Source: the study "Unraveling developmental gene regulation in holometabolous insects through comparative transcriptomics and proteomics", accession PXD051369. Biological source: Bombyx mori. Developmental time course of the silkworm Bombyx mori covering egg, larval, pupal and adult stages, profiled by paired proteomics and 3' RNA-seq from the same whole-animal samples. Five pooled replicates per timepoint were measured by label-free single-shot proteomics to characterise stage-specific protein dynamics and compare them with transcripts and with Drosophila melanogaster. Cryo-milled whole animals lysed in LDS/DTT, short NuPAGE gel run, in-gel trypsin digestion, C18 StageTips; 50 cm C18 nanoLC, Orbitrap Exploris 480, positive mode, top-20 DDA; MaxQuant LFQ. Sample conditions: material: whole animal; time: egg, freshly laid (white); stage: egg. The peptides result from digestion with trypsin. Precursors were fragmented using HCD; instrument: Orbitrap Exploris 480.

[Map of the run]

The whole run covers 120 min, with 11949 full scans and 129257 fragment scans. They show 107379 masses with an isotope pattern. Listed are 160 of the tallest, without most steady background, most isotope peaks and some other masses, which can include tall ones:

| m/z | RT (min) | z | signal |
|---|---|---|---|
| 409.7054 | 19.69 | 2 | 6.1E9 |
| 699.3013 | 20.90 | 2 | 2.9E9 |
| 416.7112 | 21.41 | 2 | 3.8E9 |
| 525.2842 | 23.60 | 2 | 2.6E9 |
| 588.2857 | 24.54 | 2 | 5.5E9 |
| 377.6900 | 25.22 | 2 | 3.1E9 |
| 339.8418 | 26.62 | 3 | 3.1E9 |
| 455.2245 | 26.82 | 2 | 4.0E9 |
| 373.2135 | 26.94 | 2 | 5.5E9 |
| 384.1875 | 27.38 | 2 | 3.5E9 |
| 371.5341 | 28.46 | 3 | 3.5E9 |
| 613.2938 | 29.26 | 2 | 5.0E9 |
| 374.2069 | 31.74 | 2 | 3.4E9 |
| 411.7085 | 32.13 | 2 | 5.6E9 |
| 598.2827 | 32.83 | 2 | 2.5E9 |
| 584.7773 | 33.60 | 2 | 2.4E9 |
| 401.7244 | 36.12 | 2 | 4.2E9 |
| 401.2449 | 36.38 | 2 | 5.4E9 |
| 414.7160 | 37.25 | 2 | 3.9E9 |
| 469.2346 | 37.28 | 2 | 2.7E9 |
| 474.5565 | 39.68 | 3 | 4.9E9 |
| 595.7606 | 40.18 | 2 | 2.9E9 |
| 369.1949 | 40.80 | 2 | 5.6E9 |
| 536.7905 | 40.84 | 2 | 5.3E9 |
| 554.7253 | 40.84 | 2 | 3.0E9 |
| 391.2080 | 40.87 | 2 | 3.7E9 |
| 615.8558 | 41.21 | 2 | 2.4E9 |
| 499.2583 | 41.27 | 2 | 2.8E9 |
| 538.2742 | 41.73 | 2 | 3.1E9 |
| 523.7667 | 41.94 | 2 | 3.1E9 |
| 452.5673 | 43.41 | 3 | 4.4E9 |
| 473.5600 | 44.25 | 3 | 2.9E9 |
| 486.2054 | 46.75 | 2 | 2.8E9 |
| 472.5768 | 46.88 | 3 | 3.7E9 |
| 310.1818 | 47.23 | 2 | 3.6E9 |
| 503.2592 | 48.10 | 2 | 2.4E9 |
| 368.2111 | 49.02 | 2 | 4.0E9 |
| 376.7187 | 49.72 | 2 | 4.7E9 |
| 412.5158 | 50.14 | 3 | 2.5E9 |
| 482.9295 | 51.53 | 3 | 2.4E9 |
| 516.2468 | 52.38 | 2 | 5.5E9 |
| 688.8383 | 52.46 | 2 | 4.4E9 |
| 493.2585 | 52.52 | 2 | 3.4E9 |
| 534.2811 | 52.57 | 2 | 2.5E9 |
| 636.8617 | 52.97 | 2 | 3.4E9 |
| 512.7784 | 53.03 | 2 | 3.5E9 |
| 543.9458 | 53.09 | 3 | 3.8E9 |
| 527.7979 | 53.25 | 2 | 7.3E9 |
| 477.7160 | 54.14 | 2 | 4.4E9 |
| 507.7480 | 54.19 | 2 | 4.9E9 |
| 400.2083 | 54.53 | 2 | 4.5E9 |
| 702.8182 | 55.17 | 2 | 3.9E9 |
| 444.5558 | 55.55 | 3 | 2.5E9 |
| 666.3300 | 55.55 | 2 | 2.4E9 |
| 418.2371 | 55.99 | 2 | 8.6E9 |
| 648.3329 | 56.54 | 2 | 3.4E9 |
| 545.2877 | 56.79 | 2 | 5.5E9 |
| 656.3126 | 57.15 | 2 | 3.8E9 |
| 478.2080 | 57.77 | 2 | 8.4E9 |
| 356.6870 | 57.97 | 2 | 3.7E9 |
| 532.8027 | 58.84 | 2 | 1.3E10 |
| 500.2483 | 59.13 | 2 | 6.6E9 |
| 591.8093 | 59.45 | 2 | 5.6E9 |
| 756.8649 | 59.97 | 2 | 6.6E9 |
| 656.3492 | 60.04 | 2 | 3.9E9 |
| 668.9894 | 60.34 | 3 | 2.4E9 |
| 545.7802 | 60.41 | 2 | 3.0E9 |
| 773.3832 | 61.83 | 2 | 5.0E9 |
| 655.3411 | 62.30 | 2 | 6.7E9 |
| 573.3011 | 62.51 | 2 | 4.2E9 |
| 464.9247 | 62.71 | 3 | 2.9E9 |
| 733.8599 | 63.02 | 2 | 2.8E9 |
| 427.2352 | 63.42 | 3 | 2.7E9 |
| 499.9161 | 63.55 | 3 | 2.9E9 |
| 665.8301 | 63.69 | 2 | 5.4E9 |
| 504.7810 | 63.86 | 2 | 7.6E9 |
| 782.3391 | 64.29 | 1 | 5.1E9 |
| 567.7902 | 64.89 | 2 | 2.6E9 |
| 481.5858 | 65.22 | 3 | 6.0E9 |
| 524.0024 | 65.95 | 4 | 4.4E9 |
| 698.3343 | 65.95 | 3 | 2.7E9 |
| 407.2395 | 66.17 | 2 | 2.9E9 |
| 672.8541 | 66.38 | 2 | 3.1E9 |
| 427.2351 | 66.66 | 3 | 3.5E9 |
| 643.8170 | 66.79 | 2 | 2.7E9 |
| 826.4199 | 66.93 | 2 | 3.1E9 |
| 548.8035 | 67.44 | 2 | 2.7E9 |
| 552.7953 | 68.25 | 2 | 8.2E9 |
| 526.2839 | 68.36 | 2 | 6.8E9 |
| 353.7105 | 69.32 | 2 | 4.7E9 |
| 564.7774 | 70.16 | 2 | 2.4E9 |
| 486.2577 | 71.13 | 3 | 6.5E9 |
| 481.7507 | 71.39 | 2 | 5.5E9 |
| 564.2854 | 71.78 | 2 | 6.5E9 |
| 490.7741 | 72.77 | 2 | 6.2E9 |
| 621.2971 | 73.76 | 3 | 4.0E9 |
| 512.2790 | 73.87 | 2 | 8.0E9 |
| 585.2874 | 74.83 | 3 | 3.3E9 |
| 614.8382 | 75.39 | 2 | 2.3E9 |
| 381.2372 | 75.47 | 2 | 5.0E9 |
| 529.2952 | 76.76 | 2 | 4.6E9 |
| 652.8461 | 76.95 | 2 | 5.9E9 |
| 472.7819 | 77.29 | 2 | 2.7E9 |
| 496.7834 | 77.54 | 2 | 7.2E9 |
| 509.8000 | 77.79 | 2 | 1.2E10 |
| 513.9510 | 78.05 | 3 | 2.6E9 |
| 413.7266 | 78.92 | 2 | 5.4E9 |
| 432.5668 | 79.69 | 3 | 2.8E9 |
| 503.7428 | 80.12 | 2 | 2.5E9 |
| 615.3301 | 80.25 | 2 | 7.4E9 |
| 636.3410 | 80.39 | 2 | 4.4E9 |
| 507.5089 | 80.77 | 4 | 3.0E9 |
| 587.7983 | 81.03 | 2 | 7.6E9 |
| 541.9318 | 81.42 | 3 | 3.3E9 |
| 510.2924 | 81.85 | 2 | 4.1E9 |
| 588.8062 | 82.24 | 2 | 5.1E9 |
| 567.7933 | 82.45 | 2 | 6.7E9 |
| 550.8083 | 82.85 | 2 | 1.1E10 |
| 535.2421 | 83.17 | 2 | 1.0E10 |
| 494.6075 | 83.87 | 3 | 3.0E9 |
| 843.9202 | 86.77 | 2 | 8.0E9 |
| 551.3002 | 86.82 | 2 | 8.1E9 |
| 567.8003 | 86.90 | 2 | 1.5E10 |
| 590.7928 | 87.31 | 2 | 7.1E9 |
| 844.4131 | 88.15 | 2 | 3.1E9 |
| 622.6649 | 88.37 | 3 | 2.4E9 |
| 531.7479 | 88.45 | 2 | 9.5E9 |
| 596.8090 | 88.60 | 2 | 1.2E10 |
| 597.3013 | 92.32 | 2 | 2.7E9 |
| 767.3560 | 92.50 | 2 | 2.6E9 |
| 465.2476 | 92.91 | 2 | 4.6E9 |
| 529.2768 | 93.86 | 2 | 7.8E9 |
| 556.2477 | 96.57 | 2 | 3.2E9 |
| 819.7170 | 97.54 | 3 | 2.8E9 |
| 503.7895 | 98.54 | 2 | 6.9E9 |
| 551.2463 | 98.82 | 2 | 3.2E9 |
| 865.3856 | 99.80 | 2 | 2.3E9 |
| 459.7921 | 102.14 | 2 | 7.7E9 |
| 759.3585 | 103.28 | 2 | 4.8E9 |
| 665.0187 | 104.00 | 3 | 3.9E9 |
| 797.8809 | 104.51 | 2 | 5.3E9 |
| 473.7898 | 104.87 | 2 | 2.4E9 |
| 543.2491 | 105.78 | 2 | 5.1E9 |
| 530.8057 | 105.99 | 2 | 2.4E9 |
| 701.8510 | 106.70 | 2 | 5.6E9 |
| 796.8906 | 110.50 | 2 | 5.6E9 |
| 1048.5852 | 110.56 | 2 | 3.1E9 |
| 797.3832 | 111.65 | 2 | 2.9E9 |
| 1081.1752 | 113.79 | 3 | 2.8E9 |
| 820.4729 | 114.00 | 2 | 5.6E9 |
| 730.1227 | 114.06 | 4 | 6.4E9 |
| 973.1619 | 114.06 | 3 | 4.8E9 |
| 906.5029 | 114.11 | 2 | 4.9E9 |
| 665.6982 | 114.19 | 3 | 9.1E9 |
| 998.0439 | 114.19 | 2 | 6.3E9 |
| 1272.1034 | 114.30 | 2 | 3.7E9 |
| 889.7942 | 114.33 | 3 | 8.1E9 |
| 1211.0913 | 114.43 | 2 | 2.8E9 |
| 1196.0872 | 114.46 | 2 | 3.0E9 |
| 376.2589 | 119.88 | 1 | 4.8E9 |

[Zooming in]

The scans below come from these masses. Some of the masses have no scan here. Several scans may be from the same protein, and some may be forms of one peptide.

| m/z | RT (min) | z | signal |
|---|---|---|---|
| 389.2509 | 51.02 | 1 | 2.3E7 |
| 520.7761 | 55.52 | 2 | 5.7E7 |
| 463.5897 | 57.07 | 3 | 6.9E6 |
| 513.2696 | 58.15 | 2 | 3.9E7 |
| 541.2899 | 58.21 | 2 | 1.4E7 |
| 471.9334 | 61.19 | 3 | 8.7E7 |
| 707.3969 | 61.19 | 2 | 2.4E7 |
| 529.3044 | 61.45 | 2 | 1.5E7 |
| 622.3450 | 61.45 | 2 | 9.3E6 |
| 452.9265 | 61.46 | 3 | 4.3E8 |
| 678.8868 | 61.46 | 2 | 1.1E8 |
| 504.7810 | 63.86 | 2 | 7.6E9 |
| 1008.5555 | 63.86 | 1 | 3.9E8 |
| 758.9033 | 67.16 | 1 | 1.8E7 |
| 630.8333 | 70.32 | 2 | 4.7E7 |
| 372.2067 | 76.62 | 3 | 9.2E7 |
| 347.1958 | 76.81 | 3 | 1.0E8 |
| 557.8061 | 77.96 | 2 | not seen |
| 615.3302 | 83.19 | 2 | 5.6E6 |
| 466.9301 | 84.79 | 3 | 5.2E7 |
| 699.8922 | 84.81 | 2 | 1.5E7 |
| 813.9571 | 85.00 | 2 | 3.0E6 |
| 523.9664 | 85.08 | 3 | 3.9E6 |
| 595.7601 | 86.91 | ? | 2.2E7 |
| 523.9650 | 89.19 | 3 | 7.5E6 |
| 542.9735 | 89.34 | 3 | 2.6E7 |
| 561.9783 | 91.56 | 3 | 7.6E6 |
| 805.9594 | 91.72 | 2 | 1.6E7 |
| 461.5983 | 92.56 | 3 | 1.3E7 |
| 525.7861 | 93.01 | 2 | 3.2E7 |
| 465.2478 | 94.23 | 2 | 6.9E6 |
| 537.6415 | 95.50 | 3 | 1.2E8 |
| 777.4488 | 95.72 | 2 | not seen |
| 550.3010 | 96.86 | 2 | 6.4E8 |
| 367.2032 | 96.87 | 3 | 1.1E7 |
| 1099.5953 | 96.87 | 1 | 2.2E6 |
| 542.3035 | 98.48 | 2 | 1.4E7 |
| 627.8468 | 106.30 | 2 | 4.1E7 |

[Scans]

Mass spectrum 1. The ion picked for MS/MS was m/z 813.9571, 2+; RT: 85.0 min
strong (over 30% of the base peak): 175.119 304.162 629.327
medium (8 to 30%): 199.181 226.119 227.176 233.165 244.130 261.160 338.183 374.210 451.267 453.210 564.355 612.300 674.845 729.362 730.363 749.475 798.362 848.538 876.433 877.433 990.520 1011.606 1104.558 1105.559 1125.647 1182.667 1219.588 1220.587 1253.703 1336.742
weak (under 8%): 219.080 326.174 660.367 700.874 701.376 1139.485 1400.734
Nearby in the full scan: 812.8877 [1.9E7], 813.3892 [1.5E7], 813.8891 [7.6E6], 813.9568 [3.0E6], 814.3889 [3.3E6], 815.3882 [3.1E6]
Likeliest peptide: LIM(ox)AGNYVK(cam)IIYR (low, 45%); alternatively LIM(ox)AGNYVK(cam)LIYR (low, 45%)
The sequence fits with Ile and with Leu.
Source protein: Low molecular mass lipoprotein PBMHP-12 (P09335)
Peak labels (first sequence): y1 (175.119) | y2 (338.183) | y3 (451.267) | y4 (564.355) | y5 (749.475) | y6 (848.538) | y7 (1011.606) | y8 (1125.647) | y9 (1182.667) | y10 (1253.703) | y11 (1400.734) | y11++ (700.874) | b2 (227.176) | b3 (374.210) | y11-CH4SO (1336.742) | a2 (199.181) | y11++ isotope (701.376)

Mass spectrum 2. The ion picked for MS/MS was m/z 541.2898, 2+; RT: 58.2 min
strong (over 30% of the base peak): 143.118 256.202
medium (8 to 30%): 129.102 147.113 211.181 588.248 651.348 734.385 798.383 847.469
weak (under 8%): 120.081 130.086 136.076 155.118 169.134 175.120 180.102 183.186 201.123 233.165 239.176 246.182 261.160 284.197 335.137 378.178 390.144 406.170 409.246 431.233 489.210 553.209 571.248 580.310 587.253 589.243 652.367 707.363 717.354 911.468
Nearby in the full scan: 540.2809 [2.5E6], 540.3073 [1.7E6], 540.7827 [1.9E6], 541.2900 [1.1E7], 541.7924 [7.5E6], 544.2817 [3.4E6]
Likeliest peptide: (cam)-LIM(ox)AGNYVK (high, 90%)
Source protein: Low molecular mass lipoprotein PBMHP-12 (P09335)
Peak labels: y1 (147.113) | y2 (246.182) | y3 (409.246) | y5 (580.310) | y6 (651.348) | y7 (798.383) | y8 (911.468) | b2 (284.197) | b3 (431.233) | y1-H2O (129.102) | y1-NH3 (130.086) | y7-CH4SO (734.385) | y8-CH4SO (847.469) | a1 (143.118) | a2 (256.202) | int. GNY (335.137) | int. M(ox)AGN (390.144) | int. AGNY (406.170) | imm Y (136.076)

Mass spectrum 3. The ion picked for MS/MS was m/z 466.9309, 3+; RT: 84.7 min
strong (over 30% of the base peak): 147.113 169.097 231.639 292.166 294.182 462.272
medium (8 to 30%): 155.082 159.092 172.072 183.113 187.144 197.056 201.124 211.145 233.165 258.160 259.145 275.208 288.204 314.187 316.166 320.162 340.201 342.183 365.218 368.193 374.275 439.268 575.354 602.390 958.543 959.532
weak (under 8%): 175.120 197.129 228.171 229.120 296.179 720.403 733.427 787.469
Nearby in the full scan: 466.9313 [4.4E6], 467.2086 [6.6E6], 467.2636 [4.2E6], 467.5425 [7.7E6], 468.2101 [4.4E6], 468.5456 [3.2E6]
Likeliest peptide: (ac)-LWVGNGQDIVKK (high, 85%)
Source protein: Low molecular mass lipoprotein PBMHP-12 (P09335)
Peak labels: y1 (147.113) | y2 (275.208) | y3 (374.275) | y5 (602.390) | y7 (787.469) | y9 (958.543) | b2 (342.183) | a2 (314.187) | imm W (159.092)

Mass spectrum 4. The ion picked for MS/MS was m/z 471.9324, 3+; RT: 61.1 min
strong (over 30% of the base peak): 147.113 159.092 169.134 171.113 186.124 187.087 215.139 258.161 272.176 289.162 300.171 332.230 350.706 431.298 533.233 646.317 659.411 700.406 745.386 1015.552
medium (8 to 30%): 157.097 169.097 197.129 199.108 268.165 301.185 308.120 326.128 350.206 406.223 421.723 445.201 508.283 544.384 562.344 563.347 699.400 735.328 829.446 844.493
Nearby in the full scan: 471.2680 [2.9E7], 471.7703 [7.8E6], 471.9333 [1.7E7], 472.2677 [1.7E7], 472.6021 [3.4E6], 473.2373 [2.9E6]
Likeliest peptide: LWVGNGQDIVK(cam)K (high, 85%)
Source protein: Low molecular mass lipoprotein PBMHP-12 (P09335)
Peak labels: y1 (147.113) | y2 (332.230) | y3 (431.298) | y4 (544.384) | y5 (659.411) | y7 (844.493) | y9 (1015.552) | y9++ (508.283) | b2 (300.171) | a2 (272.176) | imm W (159.092)

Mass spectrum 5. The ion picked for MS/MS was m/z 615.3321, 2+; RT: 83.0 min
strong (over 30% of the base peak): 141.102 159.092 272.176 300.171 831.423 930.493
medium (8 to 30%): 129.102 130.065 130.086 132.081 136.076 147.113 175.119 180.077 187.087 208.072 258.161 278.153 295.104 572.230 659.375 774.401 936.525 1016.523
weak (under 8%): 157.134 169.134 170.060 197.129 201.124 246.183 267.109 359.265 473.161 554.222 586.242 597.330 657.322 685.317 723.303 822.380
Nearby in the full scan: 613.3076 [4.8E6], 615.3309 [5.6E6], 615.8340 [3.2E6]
Compared with scan 4, the neutral mass is about 184.13 Da lighter. Recurring here: scan 4's b2 and y1. Shifted by that mass: that scan's y9 to 831.423 (y8 here).
Likeliest peptide: LWVGN(deam)GQDIVK (very high, 98%)
Source protein: Low molecular mass lipoprotein PBMHP-12 (P09335)
Peak labels: y1 (147.113) | y2 (246.183) | y3 (359.265) | y6 (659.375) | y7 (774.401) | y8 (831.423) | y9 (930.493) | b2 (300.171) | y1-H2O (129.102) | y1-NH3 (130.086) | a2 (272.176) | imm W (159.092)

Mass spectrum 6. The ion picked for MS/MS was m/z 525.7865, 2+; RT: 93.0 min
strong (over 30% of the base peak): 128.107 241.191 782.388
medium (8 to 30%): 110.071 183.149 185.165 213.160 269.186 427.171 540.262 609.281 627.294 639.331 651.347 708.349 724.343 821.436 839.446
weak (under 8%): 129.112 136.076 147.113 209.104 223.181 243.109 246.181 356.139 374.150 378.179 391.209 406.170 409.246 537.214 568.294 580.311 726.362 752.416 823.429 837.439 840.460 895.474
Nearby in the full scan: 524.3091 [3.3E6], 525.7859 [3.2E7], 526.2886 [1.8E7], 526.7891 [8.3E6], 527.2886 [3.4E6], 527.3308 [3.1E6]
Against scan 2, this peptide measures about 31.01 Da lighter. Shared peaks include scan 2's y1, y2, y3, y5 and y6.
Likeliest peptide: (ac)-LIMAGNYVK (high, 85%)
Source protein: Low molecular mass lipoprotein PBMHP-12 (P09335)
Peak labels: y1 (147.113) | y2 (246.181) | y3 (409.246) | y5 (580.311) | y6 (651.347) | y7 (782.388) | y8 (895.474) | b2 (269.186) | a1 (128.107) | a2 (241.191) | int. AGN (243.109) | int. MAGN (374.150) | int. AGNY (406.170) | imm Y (136.076) | a1 isotope (129.112)

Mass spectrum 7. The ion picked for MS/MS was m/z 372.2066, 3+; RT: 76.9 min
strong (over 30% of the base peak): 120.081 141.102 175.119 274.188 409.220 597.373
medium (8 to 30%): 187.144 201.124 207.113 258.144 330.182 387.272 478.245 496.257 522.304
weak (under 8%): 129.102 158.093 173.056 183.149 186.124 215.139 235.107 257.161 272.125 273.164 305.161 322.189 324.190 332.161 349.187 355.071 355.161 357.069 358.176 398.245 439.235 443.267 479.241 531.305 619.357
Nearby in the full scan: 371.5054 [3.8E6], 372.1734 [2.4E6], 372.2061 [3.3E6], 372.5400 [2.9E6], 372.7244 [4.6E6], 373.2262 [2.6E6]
Likeliest peptide: K(cam)YFPLSFR (moderate, 75%); alternatively (cam)-KYFPLSFR (very low, 10%)
Too few site-determining ions to place the modification firmly.
Source protein: Low molecular mass lipoprotein PBMHP-12 (P09335)
Peak labels (first sequence): y1 (175.119) | y2 (322.189) | y3 (409.220) | y4 (522.304) | y5 (619.357) | b2 (349.187) | b3 (496.257) | y1-NH3 (158.093) | y2-NH3 (305.161) | b2-NH3 (332.161) | b3-H2O (478.245) | int. LS (201.124) | int. SF-CO (207.113) | int. SF (235.107) | imm F (120.081)

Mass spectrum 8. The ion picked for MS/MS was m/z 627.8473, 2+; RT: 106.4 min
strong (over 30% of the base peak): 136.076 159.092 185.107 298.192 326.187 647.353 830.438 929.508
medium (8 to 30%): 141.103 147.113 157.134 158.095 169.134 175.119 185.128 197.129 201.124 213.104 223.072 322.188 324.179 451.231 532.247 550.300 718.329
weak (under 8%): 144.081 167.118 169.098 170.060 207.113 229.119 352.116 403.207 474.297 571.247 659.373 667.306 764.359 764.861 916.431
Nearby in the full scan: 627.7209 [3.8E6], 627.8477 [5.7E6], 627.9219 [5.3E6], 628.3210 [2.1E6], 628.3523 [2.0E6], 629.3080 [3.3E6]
Likeliest peptide: (+26)-LWVGNGQDIVK (moderate, 80%)
Source protein: Low molecular mass lipoprotein PBMHP-12 (P09335), if the peptide is right
Peak labels: y1 (147.113) | y4 (474.297) | y6 (659.373) | y8 (830.438) | y9 (929.508) | b2 (326.187) | a2 (298.192) | int. DI-CO (201.124) | int. DI (229.119) | imm W (159.092)

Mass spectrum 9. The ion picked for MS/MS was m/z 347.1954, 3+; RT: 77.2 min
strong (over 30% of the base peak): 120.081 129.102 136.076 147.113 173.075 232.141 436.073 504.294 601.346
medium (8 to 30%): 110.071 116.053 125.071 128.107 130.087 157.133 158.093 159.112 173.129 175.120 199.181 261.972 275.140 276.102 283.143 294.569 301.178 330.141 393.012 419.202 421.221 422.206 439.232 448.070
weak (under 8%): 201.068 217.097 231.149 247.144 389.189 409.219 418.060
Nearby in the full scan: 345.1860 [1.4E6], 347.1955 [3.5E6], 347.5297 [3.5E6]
Likeliest peptide: KYFPLS(-h2o)FR (very low, 30%)
Source protein: Low molecular mass lipoprotein PBMHP-12 (P09335), if the peptide is right
Peak labels: y1 (175.120) | y4 (504.294) | y5 (601.346) | y5++ (301.178) | b3 (439.232) | y1-NH3 (158.093) | b2-NH3 (275.140) | b3-H2O (421.221) | b3-NH3 (422.206) | imm F (120.081) | imm Y (136.076)

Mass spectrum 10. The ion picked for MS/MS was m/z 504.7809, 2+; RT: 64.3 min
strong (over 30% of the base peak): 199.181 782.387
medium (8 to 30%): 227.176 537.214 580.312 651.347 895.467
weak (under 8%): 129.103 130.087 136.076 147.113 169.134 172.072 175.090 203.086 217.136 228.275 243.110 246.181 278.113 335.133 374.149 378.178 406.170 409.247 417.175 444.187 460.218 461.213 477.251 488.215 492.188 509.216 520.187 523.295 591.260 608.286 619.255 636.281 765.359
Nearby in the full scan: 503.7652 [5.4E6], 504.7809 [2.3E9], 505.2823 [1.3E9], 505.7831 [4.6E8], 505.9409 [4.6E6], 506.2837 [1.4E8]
Against scan 6, this peptide measures about 42.01 Da lighter. Recurring here: that scan's y1, y2, y3, y5, y6, y7 and y8. Moved by the same mass: scan 6's b2 to 227.176.
Likeliest peptide: LIMAGNYVK (very high, 99%)
Source protein: Low molecular mass lipoprotein PBMHP-12 (P09335)
Peak labels: y1 (147.113) | y2 (246.181) | y3 (409.247) | y5 (580.312) | y6 (651.347) | y7 (782.387) | y8 (895.467) | b2 (227.176) | y1-H2O (129.103) | y1-NH3 (130.087) | y7-NH3 (765.359) | a2 (199.181) | int. GN (172.072) | int. MA-CO (175.090) | int. MA (203.086) | int. AGN (243.110) | int. NY (278.113) | int. GNY (335.133) | int. MAGN (374.149) | int. AGNY (406.170) | imm Y (136.076)

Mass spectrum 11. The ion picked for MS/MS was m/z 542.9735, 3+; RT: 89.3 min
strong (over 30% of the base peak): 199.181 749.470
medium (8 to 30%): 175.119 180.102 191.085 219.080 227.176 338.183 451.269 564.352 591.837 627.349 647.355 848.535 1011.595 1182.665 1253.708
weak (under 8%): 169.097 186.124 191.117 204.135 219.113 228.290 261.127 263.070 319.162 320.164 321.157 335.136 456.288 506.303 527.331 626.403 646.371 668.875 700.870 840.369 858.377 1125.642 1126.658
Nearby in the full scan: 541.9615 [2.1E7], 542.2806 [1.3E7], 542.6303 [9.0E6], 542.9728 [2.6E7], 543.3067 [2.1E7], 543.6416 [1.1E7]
Likeliest peptide: LIM(ox)AGNYVK(cam)IIYR (low, 45%); alternatively LIM(ox)AGNYVK(cam)LIYR (low, 45%)
The sequence fits with Ile and with Leu.
Source protein: Low molecular mass lipoprotein PBMHP-12 (P09335)
Peak labels (first sequence): y1 (175.119) | y2 (338.183) | y3 (451.269) | y4 (564.352) | y5 (749.470) | y6 (848.535) | y7 (1011.595) | y7++ (506.303) | y8 (1125.642) | y9 (1182.665) | y9++ (591.837) | y10 (1253.708) | y10++ (627.349) | y11++ (700.870) | b2 (227.176) | y2-NH3 (321.157) | y11-CH4SO++ (668.875) | a2 (199.181) | int. M(ox)A-CO (191.085) | int. M(ox)A (219.080) | int. IM(ox) (261.127) | int. GNY (335.136)

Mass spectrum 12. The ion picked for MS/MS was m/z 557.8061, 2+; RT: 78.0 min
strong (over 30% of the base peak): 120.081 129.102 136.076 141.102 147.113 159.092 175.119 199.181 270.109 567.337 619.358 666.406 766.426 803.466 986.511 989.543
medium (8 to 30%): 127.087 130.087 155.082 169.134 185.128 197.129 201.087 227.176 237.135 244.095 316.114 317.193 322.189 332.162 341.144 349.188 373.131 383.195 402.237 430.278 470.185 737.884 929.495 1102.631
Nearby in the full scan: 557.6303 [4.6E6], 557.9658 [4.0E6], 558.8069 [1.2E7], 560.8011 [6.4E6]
Likeliest peptide: not identified

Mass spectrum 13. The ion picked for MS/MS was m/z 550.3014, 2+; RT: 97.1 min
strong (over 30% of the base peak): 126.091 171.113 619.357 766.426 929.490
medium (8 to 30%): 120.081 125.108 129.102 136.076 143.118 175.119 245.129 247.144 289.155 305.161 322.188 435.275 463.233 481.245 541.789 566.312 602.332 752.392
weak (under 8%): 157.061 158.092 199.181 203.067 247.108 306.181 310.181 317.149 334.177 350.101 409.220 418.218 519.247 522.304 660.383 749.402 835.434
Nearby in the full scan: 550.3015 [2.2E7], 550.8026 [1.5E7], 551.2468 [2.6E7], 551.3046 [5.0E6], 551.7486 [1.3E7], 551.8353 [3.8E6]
Likeliest peptide: (ac)-KYFPLSFR (high, 90%)
Source protein: Low molecular mass lipoprotein PBMHP-12 (P09335)
Peak labels: y1 (175.119) | y2 (322.188) | y3 (409.220) | y4 (522.304) | y5 (619.357) | y5++ (310.181) | y6 (766.426) | y7 (929.490) | b1 (171.113) | b2 (334.177) | b3 (481.245) | y1-NH3 (158.092) | y2-NH3 (305.161) | y5-NH3 (602.332) | y6-NH3 (749.402) | b2-NH3 (317.149) | b3-H2O (463.233) | a1 (143.118) | a2 (306.181) | prec-NH3++ (541.789) | int. FP (245.129) | imm F (120.081) | imm Y (136.076)

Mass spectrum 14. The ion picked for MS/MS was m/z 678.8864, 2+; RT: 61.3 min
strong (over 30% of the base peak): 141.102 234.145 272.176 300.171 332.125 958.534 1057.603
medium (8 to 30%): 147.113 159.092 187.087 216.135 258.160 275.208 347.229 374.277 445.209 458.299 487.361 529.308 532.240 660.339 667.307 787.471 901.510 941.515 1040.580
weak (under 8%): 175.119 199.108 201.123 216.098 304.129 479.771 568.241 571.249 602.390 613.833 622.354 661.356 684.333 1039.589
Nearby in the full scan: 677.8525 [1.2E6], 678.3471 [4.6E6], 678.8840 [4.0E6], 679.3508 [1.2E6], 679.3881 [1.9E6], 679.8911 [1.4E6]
Against scan 4, the neutral mass is about 57.02 Da lighter. Recurring here: that scan's b2 and y1. Moved by the same mass: that scan's y2 to 275.208, y3 to 374.277, y4 to 487.361, y5 to 602.390, y7 to 787.471.
Likeliest peptide: LWVGNGQDIVKK (very high, 99%)
Source protein: Low molecular mass lipoprotein PBMHP-12 (P09335)
Peak labels: y1 (147.113) | y2 (275.208) | y3 (374.277) | y4 (487.361) | y5 (602.390) | y7 (787.471) | y8 (901.510) | y9 (958.534) | y9++ (479.771) | y10 (1057.603) | y10++ (529.308) | b2 (300.171) | y9-NH3 (941.515) | y10-H2O (1039.589) | y10-NH3 (1040.580) | y11-NH3++ (613.833) | a2 (272.176) | imm W (159.092)

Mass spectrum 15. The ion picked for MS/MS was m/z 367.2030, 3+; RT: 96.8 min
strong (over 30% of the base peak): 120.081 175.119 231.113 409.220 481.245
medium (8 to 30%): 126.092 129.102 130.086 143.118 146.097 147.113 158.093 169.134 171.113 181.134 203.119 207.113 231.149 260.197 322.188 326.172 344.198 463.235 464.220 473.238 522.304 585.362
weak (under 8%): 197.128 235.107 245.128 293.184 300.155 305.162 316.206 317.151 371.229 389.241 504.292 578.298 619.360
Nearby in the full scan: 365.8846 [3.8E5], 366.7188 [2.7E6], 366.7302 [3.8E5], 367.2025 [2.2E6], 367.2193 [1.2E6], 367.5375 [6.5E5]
Same neutral mass as scan 13, in a different charge state and at about the same time. Recurring here: that scan's b1, b3, y1, y2, y3, y4 and y5.
Likeliest peptide: (ac)-KYFPLSFR (high, 85%)
Source protein: Low molecular mass lipoprotein PBMHP-12 (P09335)
Peak labels: y1 (175.119) | y2 (322.188) | y3 (409.220) | y4 (522.304) | y5 (619.360) | b1 (171.113) | b3 (481.245) | b4 (578.298) | y1-NH3 (158.093) | y2-NH3 (305.162) | y4-H2O (504.292) | b2-NH3 (317.151) | b3-H2O (463.235) | b3-NH3 (464.220) | a1 (143.118) | int. SF-CO (207.113) | int. SF (235.107) | int. FP (245.128) | imm F (120.081)

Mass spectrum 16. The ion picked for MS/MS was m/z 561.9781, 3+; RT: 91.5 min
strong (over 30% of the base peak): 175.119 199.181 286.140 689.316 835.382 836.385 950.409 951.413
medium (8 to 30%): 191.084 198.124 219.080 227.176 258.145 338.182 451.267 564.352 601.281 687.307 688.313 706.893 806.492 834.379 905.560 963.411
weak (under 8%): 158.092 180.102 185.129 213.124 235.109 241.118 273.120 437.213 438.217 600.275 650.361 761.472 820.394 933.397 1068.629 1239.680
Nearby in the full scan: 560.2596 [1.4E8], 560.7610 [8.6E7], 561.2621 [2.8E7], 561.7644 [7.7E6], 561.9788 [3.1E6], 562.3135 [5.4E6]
Likeliest peptide: LIM(ox)AGNYVK(glut)IIYR (low, 45%); alternatively LIM(ox)AGNYVK(glut)LIYR (low, 45%)
The sequence fits with Ile and with Leu.
Source protein: Low molecular mass lipoprotein PBMHP-12 (P09335)
Peak labels (first sequence): y1 (175.119) | y2 (338.182) | y3 (451.267) | y4 (564.352) | y5 (806.492) | y6 (905.560) | y7 (1068.629) | y9 (1239.680) | b2 (227.176) | y1-NH3 (158.092) | a2 (199.181)

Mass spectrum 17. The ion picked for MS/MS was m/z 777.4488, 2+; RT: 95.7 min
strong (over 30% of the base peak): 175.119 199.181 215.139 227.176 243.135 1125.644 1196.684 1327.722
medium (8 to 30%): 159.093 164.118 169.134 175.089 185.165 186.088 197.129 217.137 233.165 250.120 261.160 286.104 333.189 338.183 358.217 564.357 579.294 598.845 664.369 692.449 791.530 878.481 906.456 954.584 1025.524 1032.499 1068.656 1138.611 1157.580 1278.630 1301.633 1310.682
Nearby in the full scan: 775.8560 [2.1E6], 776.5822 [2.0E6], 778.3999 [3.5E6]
Likeliest peptide: LIMAGNYVKIIYR (low, 50%); alternatively LIMAGNYVKLIYR (low, 50%)
The sequence fits with Ile and with Leu.
Source protein: Low molecular mass lipoprotein PBMHP-12 (P09335)
Peak labels (first sequence): y1 (175.119) | y2 (338.183) | y4 (564.357) | y5 (692.449) | y7 (954.584) | y9 (1125.644) | y10 (1196.684) | y10++ (598.845) | y11 (1327.722) | y11++ (664.369) | b2 (227.176) | b3 (358.217) | a2 (199.181)

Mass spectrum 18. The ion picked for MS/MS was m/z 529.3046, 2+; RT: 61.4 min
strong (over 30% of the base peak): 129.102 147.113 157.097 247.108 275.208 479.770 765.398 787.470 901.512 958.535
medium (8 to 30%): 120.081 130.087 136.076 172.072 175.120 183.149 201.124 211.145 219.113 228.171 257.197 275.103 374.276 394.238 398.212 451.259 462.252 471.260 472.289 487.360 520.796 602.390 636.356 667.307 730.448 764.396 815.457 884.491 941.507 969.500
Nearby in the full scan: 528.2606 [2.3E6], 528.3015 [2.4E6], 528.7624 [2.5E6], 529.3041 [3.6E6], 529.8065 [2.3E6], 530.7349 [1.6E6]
Relative to scan 14, this peptide measures about 299.16 Da lighter. The two peak together, so the shorter may have broken off the longer in the ion source. The peaks in common include that scan's y2, y3, y4, y5, y7, y8, y9 and y9++.
Likeliest peptide: VGNGQDIVKK (very high, 99%)
Source protein: Low molecular mass lipoprotein PBMHP-12 (P09335)
Peak labels: y1 (147.113) | y2 (275.208) | y3 (374.276) | y4 (487.360) | y5 (602.390) | y6 (730.448) | y7 (787.470) | y7++ (394.238) | y8 (901.512) | y8++ (451.259) | y9 (958.535) | y9++ (479.770) | b2 (157.097) | y1-NH3 (130.087) | y2-H2O (257.197) | y8-NH3 (884.491) | y9-NH3 (941.507) | y9-NH3++ (471.260) | b7-NH3 (667.307) | a2 (129.102) | prec-NH3++ (520.796) | int. GN (172.072) | int. VK (228.171)

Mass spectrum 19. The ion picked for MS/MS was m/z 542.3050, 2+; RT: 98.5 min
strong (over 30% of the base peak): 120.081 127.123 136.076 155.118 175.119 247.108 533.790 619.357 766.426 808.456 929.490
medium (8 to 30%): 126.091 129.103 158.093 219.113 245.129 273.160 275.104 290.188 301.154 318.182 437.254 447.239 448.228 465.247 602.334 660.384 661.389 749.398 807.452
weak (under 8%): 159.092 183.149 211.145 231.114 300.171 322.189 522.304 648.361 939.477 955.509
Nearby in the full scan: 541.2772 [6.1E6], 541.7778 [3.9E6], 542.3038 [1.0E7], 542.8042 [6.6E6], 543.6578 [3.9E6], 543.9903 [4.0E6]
Relative to scan 15, this peptide measures about 15.99 Da lighter. Shared peaks include scan 15's y1, y2, y4 and y5. Moved by the same mass: scan 15's b1 to 155.118, b3 to 465.247.
Likeliest peptide: (+26)-KYFPLSFR (high, 90%)
Source protein: Low molecular mass lipoprotein PBMHP-12 (P09335)
Peak labels: y1 (175.119) | y2 (322.189) | y4 (522.304) | y5 (619.357) | y6 (766.426) | y7 (929.490) | b1 (155.118) | b2 (318.182) | b3 (465.247) | y1-NH3 (158.093) | y5-NH3 (602.334) | y6-NH3 (749.398) | b2-H2O (300.171) | b2-NH3 (301.154) | b3-H2O (447.239) | b3-NH3 (448.228) | a1 (127.123) | a2 (290.188) | a3 (437.254) | prec-NH3++ (533.790) | int. PL-CO (183.149) | int. PL (211.145) | int. FP (245.129) | imm F (120.081) | imm Y (136.076)

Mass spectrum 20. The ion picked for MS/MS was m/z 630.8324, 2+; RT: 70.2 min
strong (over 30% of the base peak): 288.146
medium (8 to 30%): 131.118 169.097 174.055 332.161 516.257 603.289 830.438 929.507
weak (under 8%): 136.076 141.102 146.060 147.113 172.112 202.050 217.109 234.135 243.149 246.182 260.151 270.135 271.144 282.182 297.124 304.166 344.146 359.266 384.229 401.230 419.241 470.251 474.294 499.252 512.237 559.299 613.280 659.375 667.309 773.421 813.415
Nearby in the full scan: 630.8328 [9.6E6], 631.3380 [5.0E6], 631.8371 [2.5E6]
Against scan 5, the neutral mass is about 31.00 Da heavier. Shared peaks include that scan's y1, y2, y3 and y6.
Likeliest peptide: LW(diox)VGNGQDIVK (high, 90%)
Source protein: Low molecular mass lipoprotein PBMHP-12 (P09335)
Peak labels: y1 (147.113) | y2 (246.182) | y3 (359.266) | y4 (474.294) | y6 (659.375) | y7 (773.421) | y8 (830.438) | y9 (929.507) | b2 (332.161) | y8-NH3 (813.415) | a2 (304.166)

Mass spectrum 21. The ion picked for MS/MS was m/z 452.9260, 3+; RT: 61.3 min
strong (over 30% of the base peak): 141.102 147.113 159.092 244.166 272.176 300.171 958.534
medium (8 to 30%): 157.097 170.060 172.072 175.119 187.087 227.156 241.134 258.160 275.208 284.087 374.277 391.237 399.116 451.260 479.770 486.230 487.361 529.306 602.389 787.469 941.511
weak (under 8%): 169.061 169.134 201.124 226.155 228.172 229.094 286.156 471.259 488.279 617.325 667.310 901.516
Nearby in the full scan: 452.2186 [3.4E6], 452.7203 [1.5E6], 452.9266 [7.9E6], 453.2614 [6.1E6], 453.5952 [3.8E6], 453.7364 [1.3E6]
The same neutral mass as scan 14, at another charge and at about the same time. The peaks in common include that scan's y3, y4, y5, y7, y8, y9, y9++ and y10++.
Likeliest peptide: LWVGNGQDIVKK (very high, 99%)
Source protein: Low molecular mass lipoprotein PBMHP-12 (P09335)
Peak labels: y1 (147.113) | y2 (275.208) | y3 (374.277) | y4 (487.361) | y5 (602.389) | y7 (787.469) | y8 (901.516) | y8++ (451.260) | y9 (958.534) | y9++ (479.770) | y10++ (529.306) | b2 (300.171) | y9-NH3 (941.511) | y9-NH3++ (471.259) | a2 (272.176) | int. VG (157.097) | int. GN (172.072) | int. VK (228.172) | int. GNG (229.094) | int. WV-CO (258.160) | int. WV (286.156) | imm W (159.092)

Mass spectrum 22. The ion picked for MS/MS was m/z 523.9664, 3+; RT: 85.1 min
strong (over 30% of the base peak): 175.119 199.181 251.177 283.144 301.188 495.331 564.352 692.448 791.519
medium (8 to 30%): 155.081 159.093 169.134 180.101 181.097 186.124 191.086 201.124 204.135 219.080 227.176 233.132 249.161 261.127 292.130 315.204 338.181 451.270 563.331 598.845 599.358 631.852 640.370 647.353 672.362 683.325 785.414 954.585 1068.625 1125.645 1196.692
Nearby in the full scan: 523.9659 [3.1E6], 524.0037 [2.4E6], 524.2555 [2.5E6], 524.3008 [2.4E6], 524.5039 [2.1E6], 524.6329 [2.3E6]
Likeliest peptide: LIM(ox)AGNYVKIIYR (low, 50%); alternatively LIM(ox)AGNYVKLIYR (low, 50%)
The sequence fits with Ile and with Leu.
Source protein: Low molecular mass lipoprotein PBMHP-12 (P09335)
Peak labels (first sequence): y1 (175.119) | y2 (338.181) | y3 (451.270) | y4 (564.352) | y5 (692.448) | y6 (791.519) | y7 (954.585) | y8 (1068.625) | y9 (1125.645) | y9++ (563.331) | y10 (1196.692) | y10++ (598.845) | y11++ (672.362) | b2 (227.176) | a2 (199.181) | int. M(ox)A-CO (191.086) | int. M(ox)A (219.080) | int. IM(ox)-CO (233.132) | int. IM(ox) (261.127)

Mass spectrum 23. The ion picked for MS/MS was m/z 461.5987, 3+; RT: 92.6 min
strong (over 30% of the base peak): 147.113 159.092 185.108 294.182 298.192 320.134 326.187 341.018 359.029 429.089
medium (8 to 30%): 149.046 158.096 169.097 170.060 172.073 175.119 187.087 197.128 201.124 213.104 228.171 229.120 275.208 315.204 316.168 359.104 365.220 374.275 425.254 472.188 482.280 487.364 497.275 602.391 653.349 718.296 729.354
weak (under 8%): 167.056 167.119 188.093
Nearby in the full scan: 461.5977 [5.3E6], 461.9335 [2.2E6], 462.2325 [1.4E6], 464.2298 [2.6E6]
Compared with scan 14, the neutral mass is about 26.02 Da heavier. Recurring here: that scan's y1, y2, y3, y4 and y5. Shifted by that mass: scan 14's b2 to 326.187.
Likeliest peptide: (+26)-LWVGNGQDIVKK (high, 90%)
Source protein: Low molecular mass lipoprotein PBMHP-12 (P09335)
Peak labels: y1 (147.113) | y2 (275.208) | y3 (374.275) | y4 (487.364) | y5 (602.391) | b2 (326.187) | b3 (425.254) | b4 (482.280) | b6 (653.349) | a2 (298.192) | imm W (159.092)

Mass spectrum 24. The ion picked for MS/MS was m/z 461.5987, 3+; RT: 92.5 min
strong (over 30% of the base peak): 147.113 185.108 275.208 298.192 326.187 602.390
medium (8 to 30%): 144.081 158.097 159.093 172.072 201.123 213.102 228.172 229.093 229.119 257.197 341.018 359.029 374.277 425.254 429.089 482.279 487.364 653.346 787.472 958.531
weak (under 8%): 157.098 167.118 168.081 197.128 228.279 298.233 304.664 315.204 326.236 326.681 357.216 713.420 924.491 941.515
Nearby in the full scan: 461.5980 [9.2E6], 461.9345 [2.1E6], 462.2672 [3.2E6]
The same precursor as scan 23 and at about the same time. Shared peaks include scan 23's b3, b4, b6, y1, y2, y3, y4 and y5.
Likeliest peptide: (+26)-LWVGNGQDIVKK (high, 90%)
Source protein: Low molecular mass lipoprotein PBMHP-12 (P09335)
Peak labels: y1 (147.113) | y2 (275.208) | y3 (374.277) | y4 (487.364) | y5 (602.390) | y7 (787.472) | y9 (958.531) | b2 (326.187) | b3 (425.254) | b4 (482.279) | b6 (653.346) | y2-H2O (257.197) | y6-NH3 (713.420) | y6-NH3++ (357.216) | y9-NH3 (941.515) | a2 (298.192) | int. VG (157.098) | int. GN (172.072) | int. DI-CO (201.123) | int. VK (228.172) | int. GNG (229.093) | int. DI (229.119) | imm W (159.093)

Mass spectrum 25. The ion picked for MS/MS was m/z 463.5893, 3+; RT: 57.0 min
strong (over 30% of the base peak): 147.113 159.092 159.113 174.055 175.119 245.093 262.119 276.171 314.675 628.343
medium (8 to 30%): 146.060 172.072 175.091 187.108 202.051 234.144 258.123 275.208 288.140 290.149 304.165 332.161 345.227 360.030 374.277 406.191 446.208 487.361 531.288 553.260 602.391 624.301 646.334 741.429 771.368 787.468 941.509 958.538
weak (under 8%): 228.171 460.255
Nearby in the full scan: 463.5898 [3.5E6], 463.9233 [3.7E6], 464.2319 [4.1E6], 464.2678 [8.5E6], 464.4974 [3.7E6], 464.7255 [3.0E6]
Compared with scan 14, the neutral mass is about 31.99 Da heavier. The peaks in common include that scan's y1, y2, y3, y4, y5, y7 and y9. Shifted by that mass: that scan's b2 to 332.161.
Likeliest peptide: LW(diox)VGNGQDIVKK (high, 90%)
Source protein: Low molecular mass lipoprotein PBMHP-12 (P09335)
Peak labels: y1 (147.113) | y2 (275.208) | y3 (374.277) | y4 (487.361) | y5 (602.391) | y7 (787.468) | y9 (958.538) | b2 (332.161) | y9-NH3 (941.509) | a2 (304.165) | imm W (159.092)

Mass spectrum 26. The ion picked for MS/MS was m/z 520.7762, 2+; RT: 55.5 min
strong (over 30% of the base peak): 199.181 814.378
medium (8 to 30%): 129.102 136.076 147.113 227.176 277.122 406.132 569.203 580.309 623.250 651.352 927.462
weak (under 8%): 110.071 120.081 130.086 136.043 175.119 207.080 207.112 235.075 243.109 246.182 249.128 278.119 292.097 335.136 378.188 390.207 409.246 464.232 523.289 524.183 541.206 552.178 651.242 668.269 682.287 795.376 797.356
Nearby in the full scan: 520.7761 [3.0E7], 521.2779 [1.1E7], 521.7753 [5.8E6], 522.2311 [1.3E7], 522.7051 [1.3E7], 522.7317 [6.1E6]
Relative to scan 10, this peptide measures about 31.99 Da heavier. Shared peaks include scan 10's b2, y1, y2, y3, y5 and y6. Moved by the same mass: that scan's y7 to 814.378, y8 to 927.462.
Likeliest peptide: LIM(diox)AGNYVK (high, 90%)
Source protein: Low molecular mass lipoprotein PBMHP-12 (P09335)
Peak labels: y1 (147.113) | y2 (246.182) | y3 (409.246) | y4 (523.289) | y5 (580.309) | y6 (651.352) | y7 (814.378) | y8 (927.462) | y8++ (464.232) | b2 (227.176) | b3 (390.207) | b7 (795.376) | y1-H2O (129.102) | y1-NH3 (130.086) | y7-NH3 (797.356) | a2 (199.181) | int. M(diox)A-CO (207.080) | int. M(diox)A (235.075) | int. AGN (243.109) | int. IM(diox)-CO (249.128) | int. IM(diox) (277.122) | int. M(diox)AG (292.097) | int. GNY (335.136) | imm Y (136.076)

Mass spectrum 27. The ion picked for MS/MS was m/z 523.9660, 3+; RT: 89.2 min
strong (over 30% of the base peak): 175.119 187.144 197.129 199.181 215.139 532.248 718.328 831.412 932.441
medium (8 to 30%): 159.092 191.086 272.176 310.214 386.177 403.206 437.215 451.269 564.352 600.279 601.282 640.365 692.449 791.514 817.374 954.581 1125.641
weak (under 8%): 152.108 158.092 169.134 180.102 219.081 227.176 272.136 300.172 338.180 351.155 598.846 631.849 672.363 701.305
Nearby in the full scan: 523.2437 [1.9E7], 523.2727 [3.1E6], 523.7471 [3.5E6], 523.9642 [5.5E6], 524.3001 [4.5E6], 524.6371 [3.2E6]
Likeliest peptide: LIM(ox)AGNYVKIIYR (low, 50%); alternatively LIM(ox)AGNYVKLIYR (low, 50%)
The sequence fits with Ile and with Leu.
Source protein: Low molecular mass lipoprotein PBMHP-12 (P09335)
Peak labels (first sequence): y1 (175.119) | y2 (338.180) | y3 (451.269) | y4 (564.352) | y5 (692.449) | y6 (791.514) | y7 (954.581) | y9 (1125.641) | y10++ (598.846) | y11++ (672.363) | b2 (227.176) | y1-NH3 (158.092) | y11-CH4SO++ (640.365) | b3-CH4SO (310.214) | a2 (199.181)

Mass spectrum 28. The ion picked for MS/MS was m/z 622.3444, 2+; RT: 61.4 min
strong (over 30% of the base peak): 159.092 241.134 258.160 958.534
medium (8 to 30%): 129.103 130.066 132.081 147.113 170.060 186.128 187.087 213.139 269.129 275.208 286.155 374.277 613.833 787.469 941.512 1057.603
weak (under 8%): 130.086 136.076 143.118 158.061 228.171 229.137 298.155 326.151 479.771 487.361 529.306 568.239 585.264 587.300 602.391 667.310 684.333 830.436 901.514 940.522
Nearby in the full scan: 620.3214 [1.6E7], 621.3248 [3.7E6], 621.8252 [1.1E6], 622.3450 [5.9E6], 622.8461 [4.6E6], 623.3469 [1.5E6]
Relative to scan 21, this peptide measures about 113.08 Da lighter. The two peak together, so the shorter may have broken off the longer in the ion source. The peaks in common include that scan's y3, y4, y5, y7, y8, y9, y9++ and y10++.
Likeliest peptide: WVGNGQDIVKK (very high, 99%)
Source protein: Low molecular mass lipoprotein PBMHP-12 (P09335)
Peak labels: y1 (147.113) | y2 (275.208) | y3 (374.277) | y4 (487.361) | y5 (602.391) | y7 (787.469) | y8 (901.514) | y9 (958.534) | y9++ (479.771) | y10 (1057.603) | y10++ (529.306) | b2 (286.155) | y1-H2O (129.103) | y1-NH3 (130.086) | y9-H2O (940.522) | y9-NH3 (941.512) | a2 (258.160) | prec-NH3++ (613.833) | int. VK (228.171) | imm W (159.092)

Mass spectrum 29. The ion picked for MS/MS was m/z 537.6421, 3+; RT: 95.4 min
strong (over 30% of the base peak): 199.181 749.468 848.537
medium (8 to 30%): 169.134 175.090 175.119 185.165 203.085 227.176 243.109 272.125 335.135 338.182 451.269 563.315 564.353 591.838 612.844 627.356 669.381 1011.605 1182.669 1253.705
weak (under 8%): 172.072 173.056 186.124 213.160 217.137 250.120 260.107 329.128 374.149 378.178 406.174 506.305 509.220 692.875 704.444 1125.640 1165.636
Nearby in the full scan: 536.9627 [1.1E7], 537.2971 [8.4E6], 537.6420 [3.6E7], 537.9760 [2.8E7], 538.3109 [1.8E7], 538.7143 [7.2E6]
Likeliest peptide: LIMAGNYVK(cam)IIYR (low, 45%); alternatively LIMAGNYVK(cam)LIYR (low, 45%)
The sequence fits with Ile and with Leu.
Source protein: Low molecular mass lipoprotein PBMHP-12 (P09335)
Peak labels (first sequence): y1 (175.119) | y2 (338.182) | y3 (451.269) | y4 (564.353) | y5 (749.468) | y6 (848.537) | y7 (1011.605) | y7++ (506.305) | y8 (1125.640) | y9 (1182.669) | y9++ (591.838) | y10 (1253.705) | y10++ (627.356) | y11++ (692.875) | b2 (227.176) | y9-NH3 (1165.636) | a2 (199.181) | int. GN (172.072) | int. MA-CO (175.090) | int. MA (203.085) | int. AGN (243.109) | int. MAG (260.107) | int. GNY (335.135) | int. MAGN (374.149) | int. AGNY (406.174)

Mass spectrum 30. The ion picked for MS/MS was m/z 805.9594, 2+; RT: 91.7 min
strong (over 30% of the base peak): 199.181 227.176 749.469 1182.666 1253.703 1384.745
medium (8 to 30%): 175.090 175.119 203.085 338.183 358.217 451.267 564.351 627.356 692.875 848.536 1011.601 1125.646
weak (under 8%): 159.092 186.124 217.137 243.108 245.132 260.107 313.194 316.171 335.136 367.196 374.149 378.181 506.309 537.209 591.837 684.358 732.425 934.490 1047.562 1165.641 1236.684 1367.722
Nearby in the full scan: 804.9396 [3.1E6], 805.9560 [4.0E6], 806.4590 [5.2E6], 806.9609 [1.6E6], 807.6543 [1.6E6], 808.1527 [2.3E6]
Likeliest peptide: LIMAGNYVK(cam)IIYR (low, 45%); alternatively LIMAGNYVK(cam)LIYR (low, 45%)
The sequence fits with Ile and with Leu.
Source protein: Low molecular mass lipoprotein PBMHP-12 (P09335)
Peak labels (first sequence): y1 (175.119) | y2 (338.183) | y3 (451.267) | y4 (564.351) | y5 (749.469) | y6 (848.536) | y7 (1011.601) | y7++ (506.309) | y8 (1125.646) | y9 (1182.666) | y9++ (591.837) | y10 (1253.703) | y10++ (627.356) | y11 (1384.745) | y11++ (692.875) | b2 (227.176) | b3 (358.217) | b9 (1047.562) | y9-NH3 (1165.641) | y10-NH3 (1236.684) | y11-NH3 (1367.722) | y11-NH3++ (684.358) | a2 (199.181) | int. MA-CO (175.090) | int. MA (203.085) | int. IM-CO (217.137) | int. AGN (243.108) | int. IM (245.132) | int. MAG (260.107) | int. IMA (316.171) | int. GNY (335.136) | int. MAGN (374.149)

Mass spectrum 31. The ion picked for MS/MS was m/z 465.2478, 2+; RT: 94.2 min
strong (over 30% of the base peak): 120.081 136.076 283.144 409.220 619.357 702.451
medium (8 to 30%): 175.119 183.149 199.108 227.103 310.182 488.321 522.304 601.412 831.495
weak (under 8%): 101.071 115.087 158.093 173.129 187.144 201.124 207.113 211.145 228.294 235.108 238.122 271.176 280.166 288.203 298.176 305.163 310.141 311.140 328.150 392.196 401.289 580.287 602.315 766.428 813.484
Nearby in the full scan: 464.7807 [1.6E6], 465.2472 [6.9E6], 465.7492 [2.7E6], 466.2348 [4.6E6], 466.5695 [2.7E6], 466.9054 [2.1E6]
Relative to scan 19, this peptide measures about 154.11 Da lighter. Recurring here: that scan's y1, y4, y5 and y6. Shifted by that mass: that scan's b3 to 311.140 (b2 here).
Likeliest peptide: YFPLSFR (very high, 99%)
Source protein: Low molecular mass lipoprotein PBMHP-12 (P09335)
Peak labels: y1 (175.119) | y3 (409.220) | y4 (522.304) | y5 (619.357) | y5++ (310.182) | y6 (766.428) | b2 (311.140) | y1-NH3 (158.093) | y2-NH3 (305.163) | y3-NH3 (392.196) | a2 (283.144) | int. LS-CO (173.129) | int. PL-CO (183.149) | int. LS (201.124) | int. SF-CO (207.113) | int. PL (211.145) | int. SF (235.108) | int. PLS-H2O (280.166) | int. PLS (298.176) | imm F (120.081) | imm Y (136.076)

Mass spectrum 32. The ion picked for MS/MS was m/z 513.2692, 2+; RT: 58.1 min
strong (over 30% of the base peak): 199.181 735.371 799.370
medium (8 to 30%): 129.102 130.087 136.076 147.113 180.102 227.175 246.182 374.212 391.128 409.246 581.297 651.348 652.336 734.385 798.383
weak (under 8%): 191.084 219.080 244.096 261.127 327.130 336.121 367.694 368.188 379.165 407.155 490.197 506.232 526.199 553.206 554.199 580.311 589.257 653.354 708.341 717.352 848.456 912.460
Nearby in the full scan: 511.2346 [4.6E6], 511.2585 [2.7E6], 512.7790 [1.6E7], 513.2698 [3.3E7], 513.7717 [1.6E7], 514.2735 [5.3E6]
Compared with scan 2, the neutral mass is about 56.04 Da lighter. Recurring here: scan 2's y1, y2 and y3.
Likeliest peptide: LIM(ox)AGN(deam)YVK (high, 95%)
Source protein: Low molecular mass lipoprotein PBMHP-12 (P09335)
Peak labels: y1 (147.113) | y2 (246.182) | y3 (409.246) | y5 (581.297) | y6 (652.336) | y7 (799.370) | y8 (912.460) | b2 (227.175) | b3 (374.212) | y1-H2O (129.102) | y1-NH3 (130.087) | y7-CH4SO (735.371) | y8-CH4SO (848.456) | a2 (199.181) | int. M(ox)A-CO (191.084) | int. M(ox)A (219.080) | int. AGN(deam) (244.096) | int. IM(ox) (261.127) | int. GN(deam)Y (336.121) | int. M(ox)AGN(deam) (391.128) | int. AGN(deam)Y (407.155) | imm Y (136.076)

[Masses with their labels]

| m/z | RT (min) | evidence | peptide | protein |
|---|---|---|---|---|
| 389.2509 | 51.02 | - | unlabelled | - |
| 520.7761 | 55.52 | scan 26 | LIM(diox)AGNYVK | Low molecular mass lipoprotein PBMHP-12 (P09335) |
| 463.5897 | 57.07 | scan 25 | LW(diox)VGNGQDIVKK | Low molecular mass lipoprotein PBMHP-12 (P09335) |
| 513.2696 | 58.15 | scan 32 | LIM(ox)AGN(deam)YVK | Low molecular mass lipoprotein PBMHP-12 (P09335) |
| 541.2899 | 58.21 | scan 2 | (cam)-LIM(ox)AGNYVK | Low molecular mass lipoprotein PBMHP-12 (P09335) |
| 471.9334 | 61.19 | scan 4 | LWVGNGQDIVK(cam)K | Low molecular mass lipoprotein PBMHP-12 (P09335) |
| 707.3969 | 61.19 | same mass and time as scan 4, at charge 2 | LWVGNGQDIVK(cam)K | Low molecular mass lipoprotein PBMHP-12 (P09335) |
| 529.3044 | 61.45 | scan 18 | VGNGQDIVKK | Low molecular mass lipoprotein PBMHP-12 (P09335) |
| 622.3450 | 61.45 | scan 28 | WVGNGQDIVKK | Low molecular mass lipoprotein PBMHP-12 (P09335) |
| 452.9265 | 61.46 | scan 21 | LWVGNGQDIVKK | Low molecular mass lipoprotein PBMHP-12 (P09335) |
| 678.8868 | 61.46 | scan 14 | LWVGNGQDIVKK | Low molecular mass lipoprotein PBMHP-12 (P09335) |
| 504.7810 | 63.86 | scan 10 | LIMAGNYVK | Low molecular mass lipoprotein PBMHP-12 (P09335) |
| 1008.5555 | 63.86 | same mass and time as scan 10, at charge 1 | LIMAGNYVK | Low molecular mass lipoprotein PBMHP-12 (P09335) |
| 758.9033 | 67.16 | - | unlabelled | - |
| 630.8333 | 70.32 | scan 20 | LW(diox)VGNGQDIVK | Low molecular mass lipoprotein PBMHP-12 (P09335) |
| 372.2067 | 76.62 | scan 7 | K(cam)YFPLSFR (site uncertain) | Low molecular mass lipoprotein PBMHP-12 (P09335) |
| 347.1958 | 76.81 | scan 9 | KYFPLS(-h2o)FR (only a guess) | Low molecular mass lipoprotein PBMHP-12 (P09335), if the peptide is right |
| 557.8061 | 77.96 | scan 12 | unlabelled | - |
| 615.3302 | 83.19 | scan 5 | LWVGN(deam)GQDIVK | Low molecular mass lipoprotein PBMHP-12 (P09335) |
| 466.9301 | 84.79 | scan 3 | (ac)-LWVGNGQDIVKK | Low molecular mass lipoprotein PBMHP-12 (P09335) |
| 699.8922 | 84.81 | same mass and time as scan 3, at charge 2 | (ac)-LWVGNGQDIVKK | Low molecular mass lipoprotein PBMHP-12 (P09335) |
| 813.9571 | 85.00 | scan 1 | LIM(ox)AGNYVK(cam)IIYR (I or L uncertain) | Low molecular mass lipoprotein PBMHP-12 (P09335) |
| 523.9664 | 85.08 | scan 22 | LIM(ox)AGNYVKIIYR (I or L uncertain) | Low molecular mass lipoprotein PBMHP-12 (P09335) |
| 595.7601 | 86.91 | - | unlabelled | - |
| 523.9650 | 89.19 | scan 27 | LIM(ox)AGNYVKIIYR (I or L uncertain) | Low molecular mass lipoprotein PBMHP-12 (P09335) |
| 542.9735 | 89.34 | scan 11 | LIM(ox)AGNYVK(cam)IIYR (I or L uncertain) | Low molecular mass lipoprotein PBMHP-12 (P09335) |
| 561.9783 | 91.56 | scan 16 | LIM(ox)AGNYVK(glut)IIYR (I or L uncertain) | Low molecular mass lipoprotein PBMHP-12 (P09335) |
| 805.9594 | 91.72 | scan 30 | LIMAGNYVK(cam)IIYR (I or L uncertain) | Low molecular mass lipoprotein PBMHP-12 (P09335) |
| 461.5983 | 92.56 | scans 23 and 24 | (+26)-LWVGNGQDIVKK | Low molecular mass lipoprotein PBMHP-12 (P09335) |
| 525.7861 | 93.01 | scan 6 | (ac)-LIMAGNYVK | Low molecular mass lipoprotein PBMHP-12 (P09335) |
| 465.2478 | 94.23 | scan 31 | YFPLSFR | Low molecular mass lipoprotein PBMHP-12 (P09335) |
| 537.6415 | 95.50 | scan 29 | LIMAGNYVK(cam)IIYR (I or L uncertain) | Low molecular mass lipoprotein PBMHP-12 (P09335) |
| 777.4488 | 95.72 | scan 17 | LIMAGNYVKIIYR (I or L uncertain) | Low molecular mass lipoprotein PBMHP-12 (P09335) |
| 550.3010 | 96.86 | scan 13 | (ac)-KYFPLSFR | Low molecular mass lipoprotein PBMHP-12 (P09335) |
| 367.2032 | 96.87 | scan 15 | (ac)-KYFPLSFR | Low molecular mass lipoprotein PBMHP-12 (P09335) |
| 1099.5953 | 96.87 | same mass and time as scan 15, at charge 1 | (ac)-KYFPLSFR | Low molecular mass lipoprotein PBMHP-12 (P09335) |
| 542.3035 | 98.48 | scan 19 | (+26)-KYFPLSFR | Low molecular mass lipoprotein PBMHP-12 (P09335) |
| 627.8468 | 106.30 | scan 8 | (+26)-LWVGNGQDIVK (uncertain) | Low molecular mass lipoprotein PBMHP-12 (P09335), if the peptide is right |

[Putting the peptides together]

- Scans 1, 2, 3, 4, 5, 6, 7, 10, 11, 13, 14, 15, 16, 17, 18, 19, 20, 21, 22, 23, 24, 25, 26, 27, 28, 29, 30, 31 and 32: 8 peptides of Low molecular mass lipoprotein PBMHP-12 (P09335). These scans cover residues 87-118 of its 264 residues. Scans 8 and 9 may belong here too.